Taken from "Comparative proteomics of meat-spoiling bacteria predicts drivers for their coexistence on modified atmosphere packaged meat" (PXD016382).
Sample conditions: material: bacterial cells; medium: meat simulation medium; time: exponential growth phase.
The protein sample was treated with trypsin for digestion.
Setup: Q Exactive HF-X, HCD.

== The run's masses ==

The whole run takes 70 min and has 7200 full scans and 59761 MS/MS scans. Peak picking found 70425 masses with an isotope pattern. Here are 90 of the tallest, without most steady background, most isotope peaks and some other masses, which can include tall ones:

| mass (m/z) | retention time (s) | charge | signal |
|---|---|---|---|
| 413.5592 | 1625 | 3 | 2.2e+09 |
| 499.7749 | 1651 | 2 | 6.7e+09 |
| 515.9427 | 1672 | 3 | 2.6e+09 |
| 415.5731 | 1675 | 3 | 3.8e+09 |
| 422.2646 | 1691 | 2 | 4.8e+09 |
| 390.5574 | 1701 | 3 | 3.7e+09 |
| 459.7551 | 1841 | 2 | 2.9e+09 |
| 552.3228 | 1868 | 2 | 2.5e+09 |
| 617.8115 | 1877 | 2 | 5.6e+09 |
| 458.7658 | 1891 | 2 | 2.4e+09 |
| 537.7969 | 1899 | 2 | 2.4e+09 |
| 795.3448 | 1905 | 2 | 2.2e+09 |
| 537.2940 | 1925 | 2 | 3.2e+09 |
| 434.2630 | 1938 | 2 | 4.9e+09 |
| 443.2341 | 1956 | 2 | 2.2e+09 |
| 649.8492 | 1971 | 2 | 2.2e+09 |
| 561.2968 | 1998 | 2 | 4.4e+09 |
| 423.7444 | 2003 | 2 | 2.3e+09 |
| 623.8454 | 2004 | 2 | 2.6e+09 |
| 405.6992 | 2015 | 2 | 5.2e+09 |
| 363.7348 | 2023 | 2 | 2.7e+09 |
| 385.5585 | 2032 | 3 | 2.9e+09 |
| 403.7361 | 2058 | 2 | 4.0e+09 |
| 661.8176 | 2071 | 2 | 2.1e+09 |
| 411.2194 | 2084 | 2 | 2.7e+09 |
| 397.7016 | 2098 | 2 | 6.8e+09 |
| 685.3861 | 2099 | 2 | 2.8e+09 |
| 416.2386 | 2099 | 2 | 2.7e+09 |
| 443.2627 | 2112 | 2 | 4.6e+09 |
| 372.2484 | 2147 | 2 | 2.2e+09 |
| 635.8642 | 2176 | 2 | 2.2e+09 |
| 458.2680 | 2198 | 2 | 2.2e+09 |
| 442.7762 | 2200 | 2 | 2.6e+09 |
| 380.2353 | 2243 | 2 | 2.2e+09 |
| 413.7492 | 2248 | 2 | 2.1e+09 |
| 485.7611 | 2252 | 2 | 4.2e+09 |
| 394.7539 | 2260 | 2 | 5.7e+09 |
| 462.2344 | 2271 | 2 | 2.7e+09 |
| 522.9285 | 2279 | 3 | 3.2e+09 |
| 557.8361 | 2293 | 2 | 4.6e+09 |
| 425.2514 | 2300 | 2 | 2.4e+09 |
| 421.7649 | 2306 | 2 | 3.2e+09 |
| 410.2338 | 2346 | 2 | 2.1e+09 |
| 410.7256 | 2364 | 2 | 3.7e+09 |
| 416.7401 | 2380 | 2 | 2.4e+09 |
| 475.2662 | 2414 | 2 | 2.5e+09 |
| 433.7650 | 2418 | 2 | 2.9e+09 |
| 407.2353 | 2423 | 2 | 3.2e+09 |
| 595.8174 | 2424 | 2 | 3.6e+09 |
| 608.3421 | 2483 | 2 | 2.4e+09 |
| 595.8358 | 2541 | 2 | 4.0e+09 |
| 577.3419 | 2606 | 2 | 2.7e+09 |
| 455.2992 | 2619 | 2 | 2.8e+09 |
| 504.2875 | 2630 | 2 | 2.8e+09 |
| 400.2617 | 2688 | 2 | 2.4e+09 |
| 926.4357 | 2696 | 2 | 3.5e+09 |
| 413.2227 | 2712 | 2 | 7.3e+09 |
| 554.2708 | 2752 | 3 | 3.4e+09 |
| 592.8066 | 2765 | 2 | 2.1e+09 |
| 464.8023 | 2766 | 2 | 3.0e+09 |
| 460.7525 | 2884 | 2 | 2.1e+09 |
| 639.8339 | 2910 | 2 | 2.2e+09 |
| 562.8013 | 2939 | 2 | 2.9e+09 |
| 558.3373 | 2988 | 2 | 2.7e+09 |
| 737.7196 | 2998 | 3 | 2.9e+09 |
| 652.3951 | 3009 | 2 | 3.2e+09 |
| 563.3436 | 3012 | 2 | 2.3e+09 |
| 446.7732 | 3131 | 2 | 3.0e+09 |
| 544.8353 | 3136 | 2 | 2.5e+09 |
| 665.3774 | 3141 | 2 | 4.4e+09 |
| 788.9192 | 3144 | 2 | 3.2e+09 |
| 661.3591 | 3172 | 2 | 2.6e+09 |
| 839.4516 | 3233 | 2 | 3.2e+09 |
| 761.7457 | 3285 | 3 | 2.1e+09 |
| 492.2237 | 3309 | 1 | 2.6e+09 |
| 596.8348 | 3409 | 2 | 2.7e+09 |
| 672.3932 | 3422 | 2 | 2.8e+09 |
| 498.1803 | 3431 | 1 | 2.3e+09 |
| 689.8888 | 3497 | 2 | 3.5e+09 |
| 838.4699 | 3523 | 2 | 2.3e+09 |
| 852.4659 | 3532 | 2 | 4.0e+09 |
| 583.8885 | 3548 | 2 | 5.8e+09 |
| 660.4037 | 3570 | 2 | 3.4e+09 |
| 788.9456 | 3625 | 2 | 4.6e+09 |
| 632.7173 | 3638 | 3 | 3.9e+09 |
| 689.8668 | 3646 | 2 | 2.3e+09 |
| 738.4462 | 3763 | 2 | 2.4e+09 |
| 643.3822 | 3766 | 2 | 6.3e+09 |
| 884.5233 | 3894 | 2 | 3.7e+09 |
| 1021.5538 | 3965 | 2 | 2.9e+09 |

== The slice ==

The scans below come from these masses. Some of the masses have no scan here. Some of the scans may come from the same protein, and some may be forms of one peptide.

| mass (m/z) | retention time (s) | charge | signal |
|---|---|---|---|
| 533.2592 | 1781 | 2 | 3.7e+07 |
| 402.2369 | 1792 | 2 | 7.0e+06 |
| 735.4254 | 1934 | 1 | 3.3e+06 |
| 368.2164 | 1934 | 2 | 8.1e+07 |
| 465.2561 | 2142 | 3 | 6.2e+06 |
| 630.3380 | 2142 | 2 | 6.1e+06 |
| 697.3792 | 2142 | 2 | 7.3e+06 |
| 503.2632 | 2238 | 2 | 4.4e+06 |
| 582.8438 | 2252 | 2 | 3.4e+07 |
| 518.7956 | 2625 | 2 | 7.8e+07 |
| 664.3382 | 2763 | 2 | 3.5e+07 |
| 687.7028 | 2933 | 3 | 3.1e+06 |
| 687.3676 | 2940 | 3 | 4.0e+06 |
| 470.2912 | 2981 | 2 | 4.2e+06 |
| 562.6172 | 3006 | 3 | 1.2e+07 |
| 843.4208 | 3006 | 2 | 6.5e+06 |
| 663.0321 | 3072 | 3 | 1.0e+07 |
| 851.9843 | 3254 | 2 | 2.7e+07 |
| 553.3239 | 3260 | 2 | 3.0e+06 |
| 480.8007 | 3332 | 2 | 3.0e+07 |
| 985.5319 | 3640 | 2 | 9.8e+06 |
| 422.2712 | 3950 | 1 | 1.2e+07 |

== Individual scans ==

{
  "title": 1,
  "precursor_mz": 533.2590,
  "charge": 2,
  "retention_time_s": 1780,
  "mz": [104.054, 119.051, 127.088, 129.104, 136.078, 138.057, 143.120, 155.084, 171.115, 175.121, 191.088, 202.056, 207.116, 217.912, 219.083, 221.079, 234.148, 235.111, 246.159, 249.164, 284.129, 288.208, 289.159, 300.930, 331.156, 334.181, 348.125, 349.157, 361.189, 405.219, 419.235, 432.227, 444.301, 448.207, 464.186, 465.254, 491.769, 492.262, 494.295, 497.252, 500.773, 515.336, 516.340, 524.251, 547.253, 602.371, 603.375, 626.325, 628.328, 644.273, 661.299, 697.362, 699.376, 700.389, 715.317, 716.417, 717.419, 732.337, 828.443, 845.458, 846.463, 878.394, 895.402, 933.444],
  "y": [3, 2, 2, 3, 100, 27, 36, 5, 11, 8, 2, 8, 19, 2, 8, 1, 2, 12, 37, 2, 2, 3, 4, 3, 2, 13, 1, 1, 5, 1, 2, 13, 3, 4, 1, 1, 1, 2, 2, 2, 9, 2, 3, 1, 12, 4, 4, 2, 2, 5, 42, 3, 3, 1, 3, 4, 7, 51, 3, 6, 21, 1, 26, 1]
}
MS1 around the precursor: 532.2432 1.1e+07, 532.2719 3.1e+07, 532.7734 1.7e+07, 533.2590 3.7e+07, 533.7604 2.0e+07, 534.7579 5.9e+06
Putative peptide: GLYANDADAR
Conf.: confident
Other possibilities: nothing close
Source protein: GTP cyclohydrolase 1 (folE, A0A1D2KB87)
Labelled peaks:
immonium Y 136.08
y7 732.34
y6 661.30
y2 246.16
a2 143.12
y8 895.40
int(YA-CO) 207.12
b3 334.18
y4 432.23
y5 547.25
int(YA) 235.11
b2 171.12
y1 175.12
y3 361.19
y6-NH3 644.27
y8²⁺ 448.21
y7-NH3 715.32
y6²⁺ 331.16
int(YAN) 349.16
b4 405.22
int(YAND) 464.19
precursor-H2O²⁺ 524.25
Probably mixed in: AM(ox)ENSAGVLR, charge 2, m/z 532.27; its peaks: b2 219.08, y2 288.21, b3 348.13, y4 444.30, y5 515.34, y6 602.37, y7 716.42, y8 845.46

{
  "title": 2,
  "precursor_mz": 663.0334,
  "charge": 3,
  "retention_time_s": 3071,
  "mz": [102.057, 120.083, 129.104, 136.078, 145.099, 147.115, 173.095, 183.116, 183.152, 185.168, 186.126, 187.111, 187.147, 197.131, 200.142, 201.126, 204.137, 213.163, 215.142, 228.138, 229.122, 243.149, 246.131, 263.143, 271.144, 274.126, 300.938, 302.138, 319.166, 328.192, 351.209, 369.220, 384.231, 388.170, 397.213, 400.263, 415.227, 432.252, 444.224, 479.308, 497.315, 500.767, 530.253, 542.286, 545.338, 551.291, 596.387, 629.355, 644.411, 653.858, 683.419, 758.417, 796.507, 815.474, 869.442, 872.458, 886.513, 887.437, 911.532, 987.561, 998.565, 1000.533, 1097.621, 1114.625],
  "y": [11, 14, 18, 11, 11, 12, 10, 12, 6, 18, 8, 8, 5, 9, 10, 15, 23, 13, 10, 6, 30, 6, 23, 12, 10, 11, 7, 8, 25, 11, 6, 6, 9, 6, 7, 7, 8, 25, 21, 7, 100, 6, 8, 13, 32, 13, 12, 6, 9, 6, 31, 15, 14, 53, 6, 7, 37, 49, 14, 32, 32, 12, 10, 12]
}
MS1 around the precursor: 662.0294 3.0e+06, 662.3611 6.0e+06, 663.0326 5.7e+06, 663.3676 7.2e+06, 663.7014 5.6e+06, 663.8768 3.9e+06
Putative peptide: C(cam)LNKLEEITAGNVIIDGK
Conf.: confident
Other possibilities: nothing close
Source protein: Amino acid ABC transporter ATP-binding protein (artR, A0A1D2K1V2)
Labelled peaks:
y8 815.47
b7 887.44
y9 886.51
y5 545.34
y10 987.56
y4 432.25
y3 319.17
y2 204.14
a2 246.13
b7²⁺ 444.22
y1-H2O 129.10
int(VI-CO) 185.17
b9-H2O²⁺ 542.29
b9²⁺ 551.29
int(VI) 213.16
b8 1000.53
y1 147.12
int(TA-CO) 145.10
immonium E 102.06
b2 274.13
int(IT) 215.14
int(TA) 173.10
int(GNV) 271.14
int(LN-CO) 200.14
y6 644.41
int(IT-H2O) 197.13
int(GNVI) 384.23
y3-NH3 302.14
y2-NH3 187.11
y2-H2O 186.13
y4-NH3 415.23
int(NK) 243.15
b3 388.17
b5 629.36
int(LN) 228.14
b8²⁺ 500.77
int(IT-CO) 187.15
Probably mixed in: LDVSDLSVPPGVK, charge 2, m/z 663.38; its peaks: b2 229.12, b3 328.19, y4 400.26, y5 497.32, b5 530.25, y6 596.39, y7 683.42, y8 796.51, y9 911.53, y10 998.57

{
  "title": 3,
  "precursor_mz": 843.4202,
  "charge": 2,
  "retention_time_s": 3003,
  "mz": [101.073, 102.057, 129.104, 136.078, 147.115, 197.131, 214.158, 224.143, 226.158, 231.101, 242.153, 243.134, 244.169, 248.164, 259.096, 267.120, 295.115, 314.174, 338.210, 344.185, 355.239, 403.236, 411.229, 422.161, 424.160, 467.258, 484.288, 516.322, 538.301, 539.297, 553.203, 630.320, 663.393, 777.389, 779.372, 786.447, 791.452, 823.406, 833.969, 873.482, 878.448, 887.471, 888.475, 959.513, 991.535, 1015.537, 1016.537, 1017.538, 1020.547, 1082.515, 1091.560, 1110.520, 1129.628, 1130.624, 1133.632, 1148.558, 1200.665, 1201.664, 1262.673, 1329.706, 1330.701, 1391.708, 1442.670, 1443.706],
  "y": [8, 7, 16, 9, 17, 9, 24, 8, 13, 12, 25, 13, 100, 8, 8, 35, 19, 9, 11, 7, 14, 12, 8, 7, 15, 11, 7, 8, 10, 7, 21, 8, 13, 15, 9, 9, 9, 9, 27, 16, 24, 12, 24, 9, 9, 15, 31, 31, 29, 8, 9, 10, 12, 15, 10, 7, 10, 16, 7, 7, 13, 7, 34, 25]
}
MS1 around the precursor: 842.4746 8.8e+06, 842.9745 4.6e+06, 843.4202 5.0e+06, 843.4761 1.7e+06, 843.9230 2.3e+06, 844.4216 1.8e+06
Putative peptide: MYEEIFSGLEKDPK
Conf.: confident
Other possibilities: nothing close
Source protein: GTP cyclohydrolase 1 (folE, A0A1D2KB87)
Labelled peaks:
y2 244.17
a2 267.12
b12 1442.67
y9 1020.55
b4 553.20
b2 295.12
y1 147.12
y1-H2O 129.10
y8 873.48
b3 424.16
y2-H2O 226.16
y10 1133.63
immonium Y 136.08
y7 786.45
immonium E 102.06
int(YEE) 422.16
y11 1262.67
Probably mixed in: QLLEALGAPEHLYTK, charge 2, m/z 841.97; its peaks: b2 242.15, y2 248.16, b3 355.24, y3 411.23, y7 887.47, y9 1015.54

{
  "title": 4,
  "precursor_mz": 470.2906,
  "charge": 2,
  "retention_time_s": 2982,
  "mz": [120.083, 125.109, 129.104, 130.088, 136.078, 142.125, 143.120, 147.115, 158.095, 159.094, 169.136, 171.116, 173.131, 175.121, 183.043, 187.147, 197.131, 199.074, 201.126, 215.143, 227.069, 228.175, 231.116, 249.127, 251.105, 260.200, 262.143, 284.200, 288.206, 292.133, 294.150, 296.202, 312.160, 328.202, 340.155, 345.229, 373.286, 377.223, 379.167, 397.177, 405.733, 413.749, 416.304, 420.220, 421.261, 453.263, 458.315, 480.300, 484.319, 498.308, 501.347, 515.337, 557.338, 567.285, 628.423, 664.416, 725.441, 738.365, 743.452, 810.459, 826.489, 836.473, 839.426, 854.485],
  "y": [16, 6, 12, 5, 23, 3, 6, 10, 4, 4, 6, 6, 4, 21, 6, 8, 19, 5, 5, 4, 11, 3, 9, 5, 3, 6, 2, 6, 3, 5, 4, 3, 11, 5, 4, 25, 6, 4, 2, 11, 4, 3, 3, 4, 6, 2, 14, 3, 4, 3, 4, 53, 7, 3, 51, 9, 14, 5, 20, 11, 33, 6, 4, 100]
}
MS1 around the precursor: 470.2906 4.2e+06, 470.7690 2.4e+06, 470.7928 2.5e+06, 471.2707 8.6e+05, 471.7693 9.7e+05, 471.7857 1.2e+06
Putative peptide: (pyro)-QDLARLLK
Conf.: probable
Other possibilities: nothing close
Source protein: Keratin, type II cytoskeletal 6B (KRT6B, P04259, Homo sapiens) (or a close relative), a common contaminant
Labelled peaks:
y1-H2O 129.10
a3 312.16
b2 227.07
y1 147.12
y2 260.20
y3 373.29
y1-NH3 130.09
a2 199.07
b3 340.16

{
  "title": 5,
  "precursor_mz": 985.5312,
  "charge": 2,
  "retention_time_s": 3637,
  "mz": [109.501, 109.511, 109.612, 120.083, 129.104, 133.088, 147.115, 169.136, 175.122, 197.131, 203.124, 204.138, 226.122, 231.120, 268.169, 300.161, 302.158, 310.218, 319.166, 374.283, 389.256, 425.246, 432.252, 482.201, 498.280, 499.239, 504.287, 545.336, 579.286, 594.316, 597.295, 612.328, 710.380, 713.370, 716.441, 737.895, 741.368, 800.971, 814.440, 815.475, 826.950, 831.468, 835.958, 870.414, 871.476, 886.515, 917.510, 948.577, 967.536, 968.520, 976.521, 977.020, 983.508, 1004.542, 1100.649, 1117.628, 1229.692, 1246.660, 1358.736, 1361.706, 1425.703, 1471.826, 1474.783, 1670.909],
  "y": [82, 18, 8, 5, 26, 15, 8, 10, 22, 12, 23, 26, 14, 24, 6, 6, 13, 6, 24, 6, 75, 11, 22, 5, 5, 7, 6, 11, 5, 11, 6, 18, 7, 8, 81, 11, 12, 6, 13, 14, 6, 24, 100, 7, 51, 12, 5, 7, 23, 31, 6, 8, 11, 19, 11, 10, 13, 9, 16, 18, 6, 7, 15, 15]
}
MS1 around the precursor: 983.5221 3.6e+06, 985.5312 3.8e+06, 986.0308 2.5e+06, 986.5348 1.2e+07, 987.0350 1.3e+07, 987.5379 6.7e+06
Against scan 2, the neutral mass is about 17.03 Da lighter. The peaks in common include scan 2's y1, y2, y3, y4, y5, y8 and y9. Moved by the same mass: that scan's b5 to 612.33, b7 to 870.41, b8 to 983.51.
Putative peptide: C(cam)LN(-nh3)KLEEITAGNVIIDGK
Conf.: likely
Other possibilities: nothing close
Source protein: Amino acid ABC transporter ATP-binding protein (artR, A0A1D2K1V2), if the peptide is right
Labelled peaks:
y2 204.14
y1-H2O 129.10
y3 319.17
y4 432.25
b5 612.33
y13 1358.74
y8 815.48
y12 1229.69
b6 741.37
y9 886.52
y11 1100.65
y5 545.34
b8 983.51
b5-H2O 594.32
precursor-NH3²⁺ 977.02
y1 147.12
b13²⁺ 713.37
b7 870.41
y14 1471.83
b4 499.24
precursor-H2O²⁺ 976.52

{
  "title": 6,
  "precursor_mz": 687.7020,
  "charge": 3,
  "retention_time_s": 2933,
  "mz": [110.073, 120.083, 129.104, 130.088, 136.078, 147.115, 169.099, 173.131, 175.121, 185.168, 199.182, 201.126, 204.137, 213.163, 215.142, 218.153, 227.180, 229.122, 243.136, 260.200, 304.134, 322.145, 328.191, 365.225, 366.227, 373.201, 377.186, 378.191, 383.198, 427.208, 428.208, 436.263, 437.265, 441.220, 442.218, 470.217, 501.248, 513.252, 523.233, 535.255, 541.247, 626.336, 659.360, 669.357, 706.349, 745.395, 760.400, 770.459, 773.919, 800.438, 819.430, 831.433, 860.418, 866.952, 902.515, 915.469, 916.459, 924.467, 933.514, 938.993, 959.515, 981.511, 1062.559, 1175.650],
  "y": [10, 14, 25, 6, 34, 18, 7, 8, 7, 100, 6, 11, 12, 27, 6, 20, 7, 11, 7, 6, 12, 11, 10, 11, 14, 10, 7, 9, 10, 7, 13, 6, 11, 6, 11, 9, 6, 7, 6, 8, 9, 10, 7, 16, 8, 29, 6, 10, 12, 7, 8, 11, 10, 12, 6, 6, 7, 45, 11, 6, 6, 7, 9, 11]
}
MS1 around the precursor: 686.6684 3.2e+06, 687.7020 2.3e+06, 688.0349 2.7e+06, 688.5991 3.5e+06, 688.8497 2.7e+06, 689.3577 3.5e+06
Putative peptide: VIDADGNTVIDKLTSNAEGK selected as M+1
Conf.: confident
Other possibilities: nothing close
Source protein: Gram-positive cocci surface proteins LPxTG domain-containing protein (CNY62_05655, A0A291BXI3)
Labelled peaks:
a2 185.17
y18²⁺ 924.47
b2 213.16
y1-H2O 129.10
y1 147.12
b13-NH3²⁺ 669.36
y2 204.14
y15²⁺ 773.92
y17²⁺ 866.95
int(ID) 229.12
y11 1175.65
y16²⁺ 831.43
int(TV) 201.13
b3 328.19
y10 1062.56
int(TV-CO) 173.13
y7 706.35
y8 819.43
b10-NH3 981.51
y18-H2O²⁺ 915.47
int(LT) 215.14
y1-NH3 130.09

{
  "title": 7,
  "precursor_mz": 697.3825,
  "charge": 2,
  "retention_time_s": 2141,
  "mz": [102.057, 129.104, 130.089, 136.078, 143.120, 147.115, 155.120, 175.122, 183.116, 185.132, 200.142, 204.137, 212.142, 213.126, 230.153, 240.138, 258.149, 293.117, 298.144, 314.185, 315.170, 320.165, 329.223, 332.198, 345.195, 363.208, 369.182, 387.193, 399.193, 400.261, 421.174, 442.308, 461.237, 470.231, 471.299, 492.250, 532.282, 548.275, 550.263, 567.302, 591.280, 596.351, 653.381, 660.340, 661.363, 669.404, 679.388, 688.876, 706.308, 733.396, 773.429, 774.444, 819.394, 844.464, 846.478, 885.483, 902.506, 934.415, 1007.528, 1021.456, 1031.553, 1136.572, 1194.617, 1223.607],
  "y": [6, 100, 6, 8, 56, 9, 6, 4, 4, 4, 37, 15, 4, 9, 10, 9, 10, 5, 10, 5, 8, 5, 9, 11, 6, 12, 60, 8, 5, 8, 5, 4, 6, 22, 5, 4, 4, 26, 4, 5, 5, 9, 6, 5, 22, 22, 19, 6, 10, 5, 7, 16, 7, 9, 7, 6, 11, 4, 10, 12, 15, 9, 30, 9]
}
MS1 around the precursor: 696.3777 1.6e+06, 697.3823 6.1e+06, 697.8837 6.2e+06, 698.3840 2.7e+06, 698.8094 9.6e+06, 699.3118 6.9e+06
Putative peptide: AKYEQLLSEQGK
Conf.: confident
Other possibilities: nothing close
Source protein: tRNA dimethylallyltransferase (miaA, A0A2X0QGZ7)
Labelled peaks:
y1-H2O 129.10
b2 200.14
y10 1194.62
y5 548.28
y6 661.36
y7 774.44
y2 204.14
y9 1031.55
b3 363.21
y8 902.51
y3 332.20
y1 147.12
immonium Y 136.08
y3-NH3 315.17
b7 846.48
y4 461.24
y1-NH3 130.09
precursor-NH3²⁺ 688.88
b3-H2O 345.20
y8-NH3 885.48
immonium E 102.06
b6 733.40
y3-H2O 314.19
int(YEQ) 421.17
b4 492.25
b2-NH3 183.12

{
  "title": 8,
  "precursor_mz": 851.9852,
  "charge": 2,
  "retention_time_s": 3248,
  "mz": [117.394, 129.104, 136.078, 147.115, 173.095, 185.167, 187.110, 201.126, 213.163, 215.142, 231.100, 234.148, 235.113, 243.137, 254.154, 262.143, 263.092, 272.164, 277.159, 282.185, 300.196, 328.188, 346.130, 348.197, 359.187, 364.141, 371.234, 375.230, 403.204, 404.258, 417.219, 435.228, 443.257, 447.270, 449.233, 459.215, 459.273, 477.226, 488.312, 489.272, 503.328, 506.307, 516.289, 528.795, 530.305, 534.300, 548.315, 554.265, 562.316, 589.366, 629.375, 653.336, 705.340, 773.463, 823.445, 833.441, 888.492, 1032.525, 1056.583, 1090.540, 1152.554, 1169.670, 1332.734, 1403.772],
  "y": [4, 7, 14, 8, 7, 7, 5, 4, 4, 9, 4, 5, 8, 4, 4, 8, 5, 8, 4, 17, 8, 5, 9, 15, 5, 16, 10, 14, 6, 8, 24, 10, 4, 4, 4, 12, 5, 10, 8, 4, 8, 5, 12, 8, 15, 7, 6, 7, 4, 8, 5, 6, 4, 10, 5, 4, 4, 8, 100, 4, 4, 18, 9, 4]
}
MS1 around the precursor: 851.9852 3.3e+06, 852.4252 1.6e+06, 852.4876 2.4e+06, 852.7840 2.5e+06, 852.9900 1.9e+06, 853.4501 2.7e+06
Putative peptide: VSIAYLPADGNVVGLSK
Conf.: confident
Other possibilities: nothing close
Source protein: GTP cyclohydrolase 1 (folE, A0A1D2KB87)
Labelled peaks:
y11 1056.58
y12 1169.67
b3-H2O 282.19
int(IAY) 348.20
immonium Y 136.08
b5-H2O 516.29
b4 371.23
int(SIAY) 435.23
y8 773.46
y13 1332.73
int(SIA) 272.16
int(AY) 235.11
y11²⁺ 528.80
y5 503.33
b3 300.20
y1 147.12
y4 404.26
b5 534.30
int(PADGNV) 554.27
y1-H2O 129.10
b2 187.11
a5 506.31
y2 234.15
b6-H2O 629.38
y9 888.49
int(SI) 201.13
y14 1403.77
int(SIA-H2O) 254.15
int(YL) 277.16

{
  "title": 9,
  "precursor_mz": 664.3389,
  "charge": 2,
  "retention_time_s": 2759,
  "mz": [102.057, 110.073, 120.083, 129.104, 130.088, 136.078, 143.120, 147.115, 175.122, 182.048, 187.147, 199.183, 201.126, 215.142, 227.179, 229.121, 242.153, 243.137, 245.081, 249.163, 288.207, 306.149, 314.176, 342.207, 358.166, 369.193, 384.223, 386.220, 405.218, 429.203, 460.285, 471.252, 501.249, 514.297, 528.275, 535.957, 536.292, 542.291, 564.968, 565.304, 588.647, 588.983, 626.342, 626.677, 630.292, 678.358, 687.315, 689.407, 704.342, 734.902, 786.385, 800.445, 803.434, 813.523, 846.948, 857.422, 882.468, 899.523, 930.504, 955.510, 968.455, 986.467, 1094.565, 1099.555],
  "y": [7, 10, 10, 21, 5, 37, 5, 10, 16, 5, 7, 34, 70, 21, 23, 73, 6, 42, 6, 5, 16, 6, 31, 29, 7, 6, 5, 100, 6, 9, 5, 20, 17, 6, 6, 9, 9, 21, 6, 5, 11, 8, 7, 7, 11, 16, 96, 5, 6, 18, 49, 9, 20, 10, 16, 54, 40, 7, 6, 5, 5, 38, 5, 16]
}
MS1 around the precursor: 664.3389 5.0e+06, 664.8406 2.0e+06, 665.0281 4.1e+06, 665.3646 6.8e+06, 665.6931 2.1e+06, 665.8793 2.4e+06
Putative peptide: DILEAVGEDPNR
Conf.: confident
Other possibilities: nothing close
Source protein: GTP cyclohydrolase 1 (folE, A0A1D2KB87)
Labelled peaks:
y3 386.22
y6 687.32
b2 229.12
a2 201.13
y8 857.42
y7 786.39
int(LE) 243.14
y9 986.47
int(IL-CO) 199.18
int(LEA) 314.18
b3 342.21
int(IL) 227.18
b5 542.29
int(LE-CO) 215.14
b4 471.25
y4 501.25
y1 175.12
y10 1099.56
y5 630.29
immonium E 102.06
y3-NH3 369.19
int(ED) 245.08
a5 514.30
y9-H2O 968.46

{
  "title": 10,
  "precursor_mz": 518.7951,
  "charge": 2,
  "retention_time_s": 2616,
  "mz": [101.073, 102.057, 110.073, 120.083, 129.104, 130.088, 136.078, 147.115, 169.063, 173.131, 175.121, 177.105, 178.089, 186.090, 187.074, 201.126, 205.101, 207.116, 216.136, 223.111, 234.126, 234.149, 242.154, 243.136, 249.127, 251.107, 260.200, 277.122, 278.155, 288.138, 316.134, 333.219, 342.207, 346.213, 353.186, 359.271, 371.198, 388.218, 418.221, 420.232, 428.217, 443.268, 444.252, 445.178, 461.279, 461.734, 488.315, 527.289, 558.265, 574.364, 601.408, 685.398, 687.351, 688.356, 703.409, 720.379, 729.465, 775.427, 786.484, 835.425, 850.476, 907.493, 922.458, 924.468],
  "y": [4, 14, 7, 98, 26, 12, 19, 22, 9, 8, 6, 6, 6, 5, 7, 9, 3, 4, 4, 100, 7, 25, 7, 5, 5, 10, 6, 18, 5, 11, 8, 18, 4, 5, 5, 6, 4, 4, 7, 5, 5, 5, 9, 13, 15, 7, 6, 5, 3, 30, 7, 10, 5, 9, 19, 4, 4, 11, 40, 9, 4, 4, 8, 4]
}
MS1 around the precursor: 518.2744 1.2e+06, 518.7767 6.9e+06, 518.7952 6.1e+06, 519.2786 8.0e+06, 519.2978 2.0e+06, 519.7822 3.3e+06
Putative peptide: SYGQLEVLK
Conf.: confident
Other possibilities: nothing close
Source protein: Amino acid ABC transporter ATP-binding protein (artR, A0A1D2K1V2)
Labelled peaks:
a2 223.11
y7 786.48
y1-H2O 129.10
y1 147.12
immonium Y 136.08
immonium E 102.06
y1-NH3 130.09
b2 251.11
y4 488.32
y3 359.27
y2 260.20
int(GQLE) 428.22
int(QLE-H2O) 353.19
immonium Q 101.07
int(QLE) 371.20
y6 729.47
int(LEV) 342.21
Probably mixed in: EGFELQVSK, charge 2, m/z 518.78; its peaks: b2 187.07, y2 234.15, y3 333.22, y4 461.28, y5 574.36, y6 703.41, y7 850.48

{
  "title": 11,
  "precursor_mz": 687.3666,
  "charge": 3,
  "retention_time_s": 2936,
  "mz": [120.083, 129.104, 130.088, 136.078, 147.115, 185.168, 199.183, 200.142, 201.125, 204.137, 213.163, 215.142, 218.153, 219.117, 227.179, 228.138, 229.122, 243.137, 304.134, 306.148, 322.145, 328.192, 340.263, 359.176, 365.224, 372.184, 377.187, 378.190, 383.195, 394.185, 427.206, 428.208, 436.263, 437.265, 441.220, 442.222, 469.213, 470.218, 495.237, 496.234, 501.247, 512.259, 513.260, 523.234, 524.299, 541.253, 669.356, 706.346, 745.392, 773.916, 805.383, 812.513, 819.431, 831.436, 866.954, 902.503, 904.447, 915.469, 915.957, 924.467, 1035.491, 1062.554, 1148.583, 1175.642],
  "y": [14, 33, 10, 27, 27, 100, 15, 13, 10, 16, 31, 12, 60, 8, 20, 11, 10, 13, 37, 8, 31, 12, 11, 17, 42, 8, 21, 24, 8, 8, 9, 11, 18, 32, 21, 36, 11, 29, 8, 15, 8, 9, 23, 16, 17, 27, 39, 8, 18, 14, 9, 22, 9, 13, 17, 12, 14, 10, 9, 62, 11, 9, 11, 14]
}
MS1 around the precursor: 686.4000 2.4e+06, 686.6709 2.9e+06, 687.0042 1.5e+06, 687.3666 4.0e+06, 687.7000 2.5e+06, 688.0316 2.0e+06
Putative peptide: VIDADGNTVIDKLTSNAEGK
Conf.: confident
Other possibilities: nothing close
Source protein: Gram-positive cocci surface proteins LPxTG domain-containing protein (CNY62_05655, A0A291BXI3)
Labelled peaks:
a2 185.17
y18²⁺ 924.47
b13-NH3²⁺ 669.36
y1-H2O 129.10
b2 213.16
y1 147.12
y17²⁺ 866.95
y2 204.14
y11 1175.64
y15²⁺ 773.92
y16²⁺ 831.44
b3 328.19
y1-NH3 130.09
y18-H2O²⁺ 915.47
y18-NH3²⁺ 915.96
y8 819.43
y10 1062.55
y7 706.35
Probably mixed in: ILLMVQAGDATDK, charge 2, m/z 687.88; its peaks: b2 227.18, b3 340.26, y8 805.38, y9 904.45, y10 1035.49, y11 1148.58

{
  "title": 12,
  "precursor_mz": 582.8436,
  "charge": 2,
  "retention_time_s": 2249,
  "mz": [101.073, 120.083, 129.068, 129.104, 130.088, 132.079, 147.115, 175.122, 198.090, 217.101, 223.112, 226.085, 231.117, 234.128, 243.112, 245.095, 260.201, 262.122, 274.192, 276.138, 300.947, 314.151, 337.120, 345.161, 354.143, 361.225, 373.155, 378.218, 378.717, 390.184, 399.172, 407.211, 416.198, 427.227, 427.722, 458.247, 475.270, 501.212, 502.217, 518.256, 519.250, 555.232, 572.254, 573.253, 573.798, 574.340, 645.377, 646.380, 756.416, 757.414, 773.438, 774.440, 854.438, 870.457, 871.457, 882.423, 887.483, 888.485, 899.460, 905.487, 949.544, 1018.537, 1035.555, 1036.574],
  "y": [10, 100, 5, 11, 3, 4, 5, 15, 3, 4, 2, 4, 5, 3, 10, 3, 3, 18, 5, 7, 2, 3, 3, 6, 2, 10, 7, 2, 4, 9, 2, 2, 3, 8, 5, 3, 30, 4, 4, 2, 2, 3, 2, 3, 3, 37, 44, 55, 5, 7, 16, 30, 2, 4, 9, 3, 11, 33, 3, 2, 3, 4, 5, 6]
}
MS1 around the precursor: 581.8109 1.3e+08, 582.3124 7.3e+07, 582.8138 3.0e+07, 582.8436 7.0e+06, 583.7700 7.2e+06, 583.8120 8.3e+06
Putative peptide: KSYGQLEVLK
Conf.: probable
Other possibilities: nothing close
Source protein: Amino acid ABC transporter ATP-binding protein (artR, A0A1D2K1V2)
Labelled peaks:
y8²⁺ 475.27
b8-H2O 887.48
y1-H2O 129.10
immonium Q 101.07
y9 1036.57
y1 147.12
b9 1018.54
y2 260.20
y1-NH3 130.09
y8 949.54
b8 905.49

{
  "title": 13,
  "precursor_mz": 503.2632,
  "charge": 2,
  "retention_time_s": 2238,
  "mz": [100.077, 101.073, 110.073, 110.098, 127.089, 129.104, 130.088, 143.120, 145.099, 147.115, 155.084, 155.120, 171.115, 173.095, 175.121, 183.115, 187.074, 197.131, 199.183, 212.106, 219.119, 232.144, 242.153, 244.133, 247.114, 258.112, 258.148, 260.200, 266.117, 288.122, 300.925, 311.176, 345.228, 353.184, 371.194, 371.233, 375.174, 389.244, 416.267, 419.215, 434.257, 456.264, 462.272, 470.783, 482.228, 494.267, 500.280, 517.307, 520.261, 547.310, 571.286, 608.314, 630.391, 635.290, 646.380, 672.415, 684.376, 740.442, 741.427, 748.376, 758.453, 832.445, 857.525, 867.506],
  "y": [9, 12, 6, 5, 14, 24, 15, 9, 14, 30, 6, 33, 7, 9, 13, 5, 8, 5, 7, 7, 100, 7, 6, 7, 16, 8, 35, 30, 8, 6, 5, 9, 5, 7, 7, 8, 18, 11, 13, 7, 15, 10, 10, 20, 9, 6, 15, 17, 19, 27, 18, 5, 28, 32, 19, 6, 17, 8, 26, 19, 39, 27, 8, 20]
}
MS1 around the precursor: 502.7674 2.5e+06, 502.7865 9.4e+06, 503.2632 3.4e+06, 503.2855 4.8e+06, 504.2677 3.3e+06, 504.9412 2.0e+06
Putative peptide: SGLLDTPM(ox)R
Conf.: probable
Other possibilities: nothing close
Source protein: GTP cyclohydrolase 1 (folE, A0A1D2KB87)
Labelled peaks:
b3 258.15
y5 635.29
y6 748.38
y4 520.26
y6-CH4SO 684.38
y1 175.12
y4-CH4SO 456.26
b4 371.23
y3 419.22
Probably mixed in: M(ox)VQIQELK, charge 2, m/z 502.78; its peaks: y1 147.12, b2 247.11, y2 260.20, b3 375.17, y3 389.24, y4 517.31, y5 630.39, y6 758.45, y7 857.53

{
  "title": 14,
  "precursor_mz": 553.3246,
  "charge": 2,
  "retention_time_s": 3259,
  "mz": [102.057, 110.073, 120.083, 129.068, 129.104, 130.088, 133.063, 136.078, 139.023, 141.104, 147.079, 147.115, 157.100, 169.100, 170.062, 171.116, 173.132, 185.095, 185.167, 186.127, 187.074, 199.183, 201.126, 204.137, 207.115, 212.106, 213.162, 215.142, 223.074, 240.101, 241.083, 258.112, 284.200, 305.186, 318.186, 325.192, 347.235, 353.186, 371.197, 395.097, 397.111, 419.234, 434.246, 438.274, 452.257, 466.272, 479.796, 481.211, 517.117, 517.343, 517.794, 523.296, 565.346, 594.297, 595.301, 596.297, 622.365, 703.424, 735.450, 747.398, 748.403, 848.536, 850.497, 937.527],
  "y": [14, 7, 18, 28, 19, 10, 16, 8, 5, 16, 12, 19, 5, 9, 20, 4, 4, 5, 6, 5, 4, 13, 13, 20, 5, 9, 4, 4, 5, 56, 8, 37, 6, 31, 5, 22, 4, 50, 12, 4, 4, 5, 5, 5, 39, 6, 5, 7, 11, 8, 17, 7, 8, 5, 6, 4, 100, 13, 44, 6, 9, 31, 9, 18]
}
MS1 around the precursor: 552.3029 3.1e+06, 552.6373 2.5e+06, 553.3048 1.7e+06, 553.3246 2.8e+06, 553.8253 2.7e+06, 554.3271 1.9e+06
Putative peptide: EQLIGIFTGK
Conf.: confident
Other possibilities: nothing close
Source protein: Phosphate-binding protein (pstS, A0A1D2LUP7)
Labelled peaks:
y6 622.37
b2-H2O 240.10
b3-H2O 353.19
y7 735.45
y4 452.26
b2 258.11
y8 848.54
y3 305.19
y2 204.14
y1 147.12
y1-H2O 129.10
immonium F 120.08
a1 102.06
b3 371.20
y1-NH3 130.09
b2-NH3 241.08
y5 565.35
b5-H2O 523.30
b4-H2O 466.27
int(LIG) 284.20
y9-H2O²⁺ 479.80
int(GIF) 318.19
int(GIFT) 419.23
y4-H2O 434.25
y2-H2O 186.13
int(IG) 171.12
Probably mixed in: DIHDILTVGDEVTVK, charge 3, m/z 551.97; its peaks: y3 347.24, b4 481.21, b5 594.30, y7 747.40

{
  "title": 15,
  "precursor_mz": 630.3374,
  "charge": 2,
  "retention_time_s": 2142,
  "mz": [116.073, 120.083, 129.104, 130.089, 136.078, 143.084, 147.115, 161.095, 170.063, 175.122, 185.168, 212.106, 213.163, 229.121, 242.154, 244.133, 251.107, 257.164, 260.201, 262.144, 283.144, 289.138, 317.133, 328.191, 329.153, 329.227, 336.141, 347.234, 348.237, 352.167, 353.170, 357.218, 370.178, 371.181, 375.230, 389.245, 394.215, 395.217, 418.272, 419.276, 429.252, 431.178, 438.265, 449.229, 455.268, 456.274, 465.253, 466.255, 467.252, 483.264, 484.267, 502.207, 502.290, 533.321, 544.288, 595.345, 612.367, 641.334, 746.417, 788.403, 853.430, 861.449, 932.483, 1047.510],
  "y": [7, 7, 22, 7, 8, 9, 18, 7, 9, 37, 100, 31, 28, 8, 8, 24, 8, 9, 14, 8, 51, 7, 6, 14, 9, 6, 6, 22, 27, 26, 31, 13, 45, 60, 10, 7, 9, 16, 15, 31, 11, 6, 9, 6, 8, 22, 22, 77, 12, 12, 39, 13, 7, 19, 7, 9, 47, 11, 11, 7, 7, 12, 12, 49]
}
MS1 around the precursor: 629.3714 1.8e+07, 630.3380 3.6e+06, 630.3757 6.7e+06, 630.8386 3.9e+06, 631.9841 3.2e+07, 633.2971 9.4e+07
Compared with scan 11, this peptide measures about 800.42 Da lighter. Shared peaks include that scan's b2, b3 and y1. Shifted by that mass: that scan's y10 to 262.14 (y2 here), y11 to 375.23 (y3 here).
Putative peptide: VIDADGNTVIDK
Conf.: confident
Other possibilities: nothing close
Source protein: Gram-positive cocci surface proteins LPxTG domain-containing protein (CNY62_05655, A0A291BXI3)
Labelled peaks:
a2 185.17
y10 1047.51
b2 213.16
y2-H2O 244.13
y1-H2O 129.10
y1 147.12
b3 328.19
y3-H2O 357.22
y8 861.45
y9 932.48
y7 746.42
y3 375.23
y2 262.14
y1-NH3 130.09

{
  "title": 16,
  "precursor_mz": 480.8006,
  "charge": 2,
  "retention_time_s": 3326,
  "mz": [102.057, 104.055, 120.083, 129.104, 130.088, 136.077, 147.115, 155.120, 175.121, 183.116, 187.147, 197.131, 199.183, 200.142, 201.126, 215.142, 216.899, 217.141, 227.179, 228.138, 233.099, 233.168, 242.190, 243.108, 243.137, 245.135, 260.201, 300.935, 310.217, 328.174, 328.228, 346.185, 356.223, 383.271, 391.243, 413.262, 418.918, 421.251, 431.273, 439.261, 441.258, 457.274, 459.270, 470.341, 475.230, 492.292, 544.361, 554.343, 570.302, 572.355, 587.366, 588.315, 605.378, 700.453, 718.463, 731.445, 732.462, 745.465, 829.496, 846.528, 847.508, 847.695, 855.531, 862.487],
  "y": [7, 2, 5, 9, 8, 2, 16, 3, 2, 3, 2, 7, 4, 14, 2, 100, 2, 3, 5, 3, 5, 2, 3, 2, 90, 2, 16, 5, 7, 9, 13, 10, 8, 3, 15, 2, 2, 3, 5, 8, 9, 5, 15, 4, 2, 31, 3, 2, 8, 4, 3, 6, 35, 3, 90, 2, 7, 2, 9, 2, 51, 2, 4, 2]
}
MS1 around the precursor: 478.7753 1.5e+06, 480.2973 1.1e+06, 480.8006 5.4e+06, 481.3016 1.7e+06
Putative peptide: IEILTMIK
Conf.: confident
Other possibilities: nothing close
Source protein: GTP cyclohydrolase 1 (folE, A0A1D2KB87)
Labelled peaks:
a2 215.14
y6 718.46
b2 243.14
y7 847.51
y5 605.38
y4 492.29
y2 260.20
y1 147.12
int(ILTM) 459.27
y3 391.24
a3 328.23
int(LTM) 346.19
int(LTM-H2O) 328.17
y7-H2O 829.50
y1-H2O 129.10
b3 356.22
y1-NH3 130.09
immonium E 102.06
int(TM) 233.10
int(EILT) 457.27
int(IL) 227.18
int(IL-CO) 199.18
y2-H2O 242.19
y6-H2O 700.45
int(MI-CO) 217.14
y5-H2O 587.37
immonium M 104.06
int(MI) 245.14

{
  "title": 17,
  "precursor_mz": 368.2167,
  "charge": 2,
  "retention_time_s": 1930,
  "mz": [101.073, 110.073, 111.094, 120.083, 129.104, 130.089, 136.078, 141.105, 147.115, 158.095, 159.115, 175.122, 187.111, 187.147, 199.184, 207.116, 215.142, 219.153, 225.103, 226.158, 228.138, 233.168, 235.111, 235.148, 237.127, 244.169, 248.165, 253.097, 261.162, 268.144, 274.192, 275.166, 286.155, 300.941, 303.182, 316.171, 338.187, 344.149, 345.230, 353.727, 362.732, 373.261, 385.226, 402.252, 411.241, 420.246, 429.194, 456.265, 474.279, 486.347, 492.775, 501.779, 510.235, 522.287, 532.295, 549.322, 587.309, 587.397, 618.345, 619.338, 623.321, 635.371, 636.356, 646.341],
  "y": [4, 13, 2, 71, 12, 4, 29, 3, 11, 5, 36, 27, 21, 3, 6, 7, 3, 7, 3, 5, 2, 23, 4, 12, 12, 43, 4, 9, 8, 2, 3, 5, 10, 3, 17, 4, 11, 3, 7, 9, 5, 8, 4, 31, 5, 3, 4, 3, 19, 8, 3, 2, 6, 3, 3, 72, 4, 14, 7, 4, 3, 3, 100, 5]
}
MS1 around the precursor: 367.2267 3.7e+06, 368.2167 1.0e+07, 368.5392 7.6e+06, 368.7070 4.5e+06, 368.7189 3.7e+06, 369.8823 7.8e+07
Putative peptide: VSFGGLR
Conf.: confident
Other possibilities: nothing close
Source protein: Gram-positive cocci surface proteins LPxTG domain-containing protein (CNY62_05655, A0A291BXI3)
Labelled peaks:
y6 636.36
y5 549.32
immonium F 120.08
a2 159.12
y4 402.25
y1 175.12
b2 187.11
int(SF-CO) 207.12
y6-H2O 618.35
y3 345.23
y1-NH3 158.10
y5²⁺ 275.17
int(SF) 235.11
y4-NH3 385.23
b3-H2O 316.17
y5-NH3 532.30
int(GGL) 228.14

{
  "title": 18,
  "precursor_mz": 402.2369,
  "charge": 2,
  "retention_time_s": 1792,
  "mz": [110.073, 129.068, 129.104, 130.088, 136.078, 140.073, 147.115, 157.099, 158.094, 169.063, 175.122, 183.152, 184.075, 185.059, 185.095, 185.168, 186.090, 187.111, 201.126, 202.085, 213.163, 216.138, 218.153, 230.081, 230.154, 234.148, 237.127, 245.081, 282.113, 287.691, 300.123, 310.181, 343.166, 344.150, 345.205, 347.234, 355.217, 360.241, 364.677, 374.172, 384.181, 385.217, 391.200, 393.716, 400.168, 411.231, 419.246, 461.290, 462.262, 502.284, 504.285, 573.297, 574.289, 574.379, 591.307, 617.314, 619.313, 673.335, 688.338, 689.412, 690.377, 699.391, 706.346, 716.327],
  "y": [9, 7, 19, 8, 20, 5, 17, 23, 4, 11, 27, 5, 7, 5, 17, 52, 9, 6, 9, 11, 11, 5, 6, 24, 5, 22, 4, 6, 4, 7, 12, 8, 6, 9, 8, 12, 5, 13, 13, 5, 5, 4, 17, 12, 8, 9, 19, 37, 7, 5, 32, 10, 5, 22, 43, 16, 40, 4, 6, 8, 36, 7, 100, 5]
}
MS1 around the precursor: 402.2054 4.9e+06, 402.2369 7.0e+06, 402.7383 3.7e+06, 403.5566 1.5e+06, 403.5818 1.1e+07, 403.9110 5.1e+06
Putative peptide: IVEDISK
Conf.: confident
Other possibilities: nothing close
Source protein: GTP cyclohydrolase 1 (folE, A0A1D2KB87)
Labelled peaks:
a2 185.17
y5 591.31
y6 690.38
y2 234.15
y1-H2O 129.10
y1 147.12
y3 347.23
b2 213.16
y5-H2O 573.30
int(VED) 344.15
y1-NH3 130.09
y4 462.26
y2-H2O 216.14

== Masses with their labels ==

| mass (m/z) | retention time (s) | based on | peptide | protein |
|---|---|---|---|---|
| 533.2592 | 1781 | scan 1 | GLYANDADAR | folE |
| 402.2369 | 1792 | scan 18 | IVEDISK | folE |
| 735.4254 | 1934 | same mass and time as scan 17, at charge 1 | VSFGGLR | Gram-positive cocci surface proteins LPxTG domain-containing protein (A0A291BXI3) |
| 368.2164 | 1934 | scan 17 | VSFGGLR | Gram-positive cocci surface proteins LPxTG domain-containing protein (A0A291BXI3) |
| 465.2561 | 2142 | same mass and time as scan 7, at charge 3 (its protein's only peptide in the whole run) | AKYEQLLSEQGK | miaA (rests on one peptide) |
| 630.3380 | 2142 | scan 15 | VIDADGNTVIDK | Gram-positive cocci surface proteins LPxTG domain-containing protein (A0A291BXI3) |
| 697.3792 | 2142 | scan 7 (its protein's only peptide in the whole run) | AKYEQLLSEQGK | miaA (rests on one peptide) |
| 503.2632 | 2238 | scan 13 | SGLLDTPM(ox)R | folE |
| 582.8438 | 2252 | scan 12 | KSYGQLEVLK | artR |
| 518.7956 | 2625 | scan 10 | SYGQLEVLK | artR |
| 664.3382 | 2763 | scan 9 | DILEAVGEDPNR | folE |
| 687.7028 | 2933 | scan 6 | VIDADGNTVIDKLTSNAEGK selected as M+1 | Gram-positive cocci surface proteins LPxTG domain-containing protein (A0A291BXI3) |
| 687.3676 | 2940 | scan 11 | VIDADGNTVIDKLTSNAEGK | Gram-positive cocci surface proteins LPxTG domain-containing protein (A0A291BXI3) |
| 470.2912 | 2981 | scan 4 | (pyro)-QDLARLLK | KRT6B of Homo sapiens (or a close relative), a contaminant |
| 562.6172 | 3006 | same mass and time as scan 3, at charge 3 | MYEEIFSGLEKDPK | folE |
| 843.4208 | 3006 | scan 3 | MYEEIFSGLEKDPK | folE |
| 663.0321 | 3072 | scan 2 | C(cam)LNKLEEITAGNVIIDGK | artR |
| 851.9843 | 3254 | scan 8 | VSIAYLPADGNVVGLSK | folE |
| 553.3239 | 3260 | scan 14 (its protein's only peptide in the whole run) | EQLIGIFTGK | pstS (rests on one peptide) |
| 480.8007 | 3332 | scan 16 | IEILTMIK | folE |
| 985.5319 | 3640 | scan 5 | C(cam)LN(-nh3)KLEEITAGNVIIDGK (uncertain) | artR, if the peptide is right |
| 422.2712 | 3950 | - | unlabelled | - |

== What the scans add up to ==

- Scans 1, 3, 8, 9, 13, 16 and 18: 7 peptides of GTP cyclohydrolase 1 (folE, A0A1D2KB87). These scans cover residues 14-34, 38-51, 88-104, 108-114 and 169-186 of its 186 residues.
- Scans 2, 10 and 12: 3 peptides of Amino acid ABC transporter ATP-binding protein (artR, A0A1D2K1V2). These scans cover residues 11-20 and 48-65 of its 242 residues. Scan 5 may belong here too.
- Scans 6, 11, 15 and 17: 3 peptides of Gram-positive cocci surface proteins LPxTG domain-containing protein (CNY62_05655, A0A291BXI3). These scans cover residues 1159-1165 and 1888-1907 of its 2998 residues.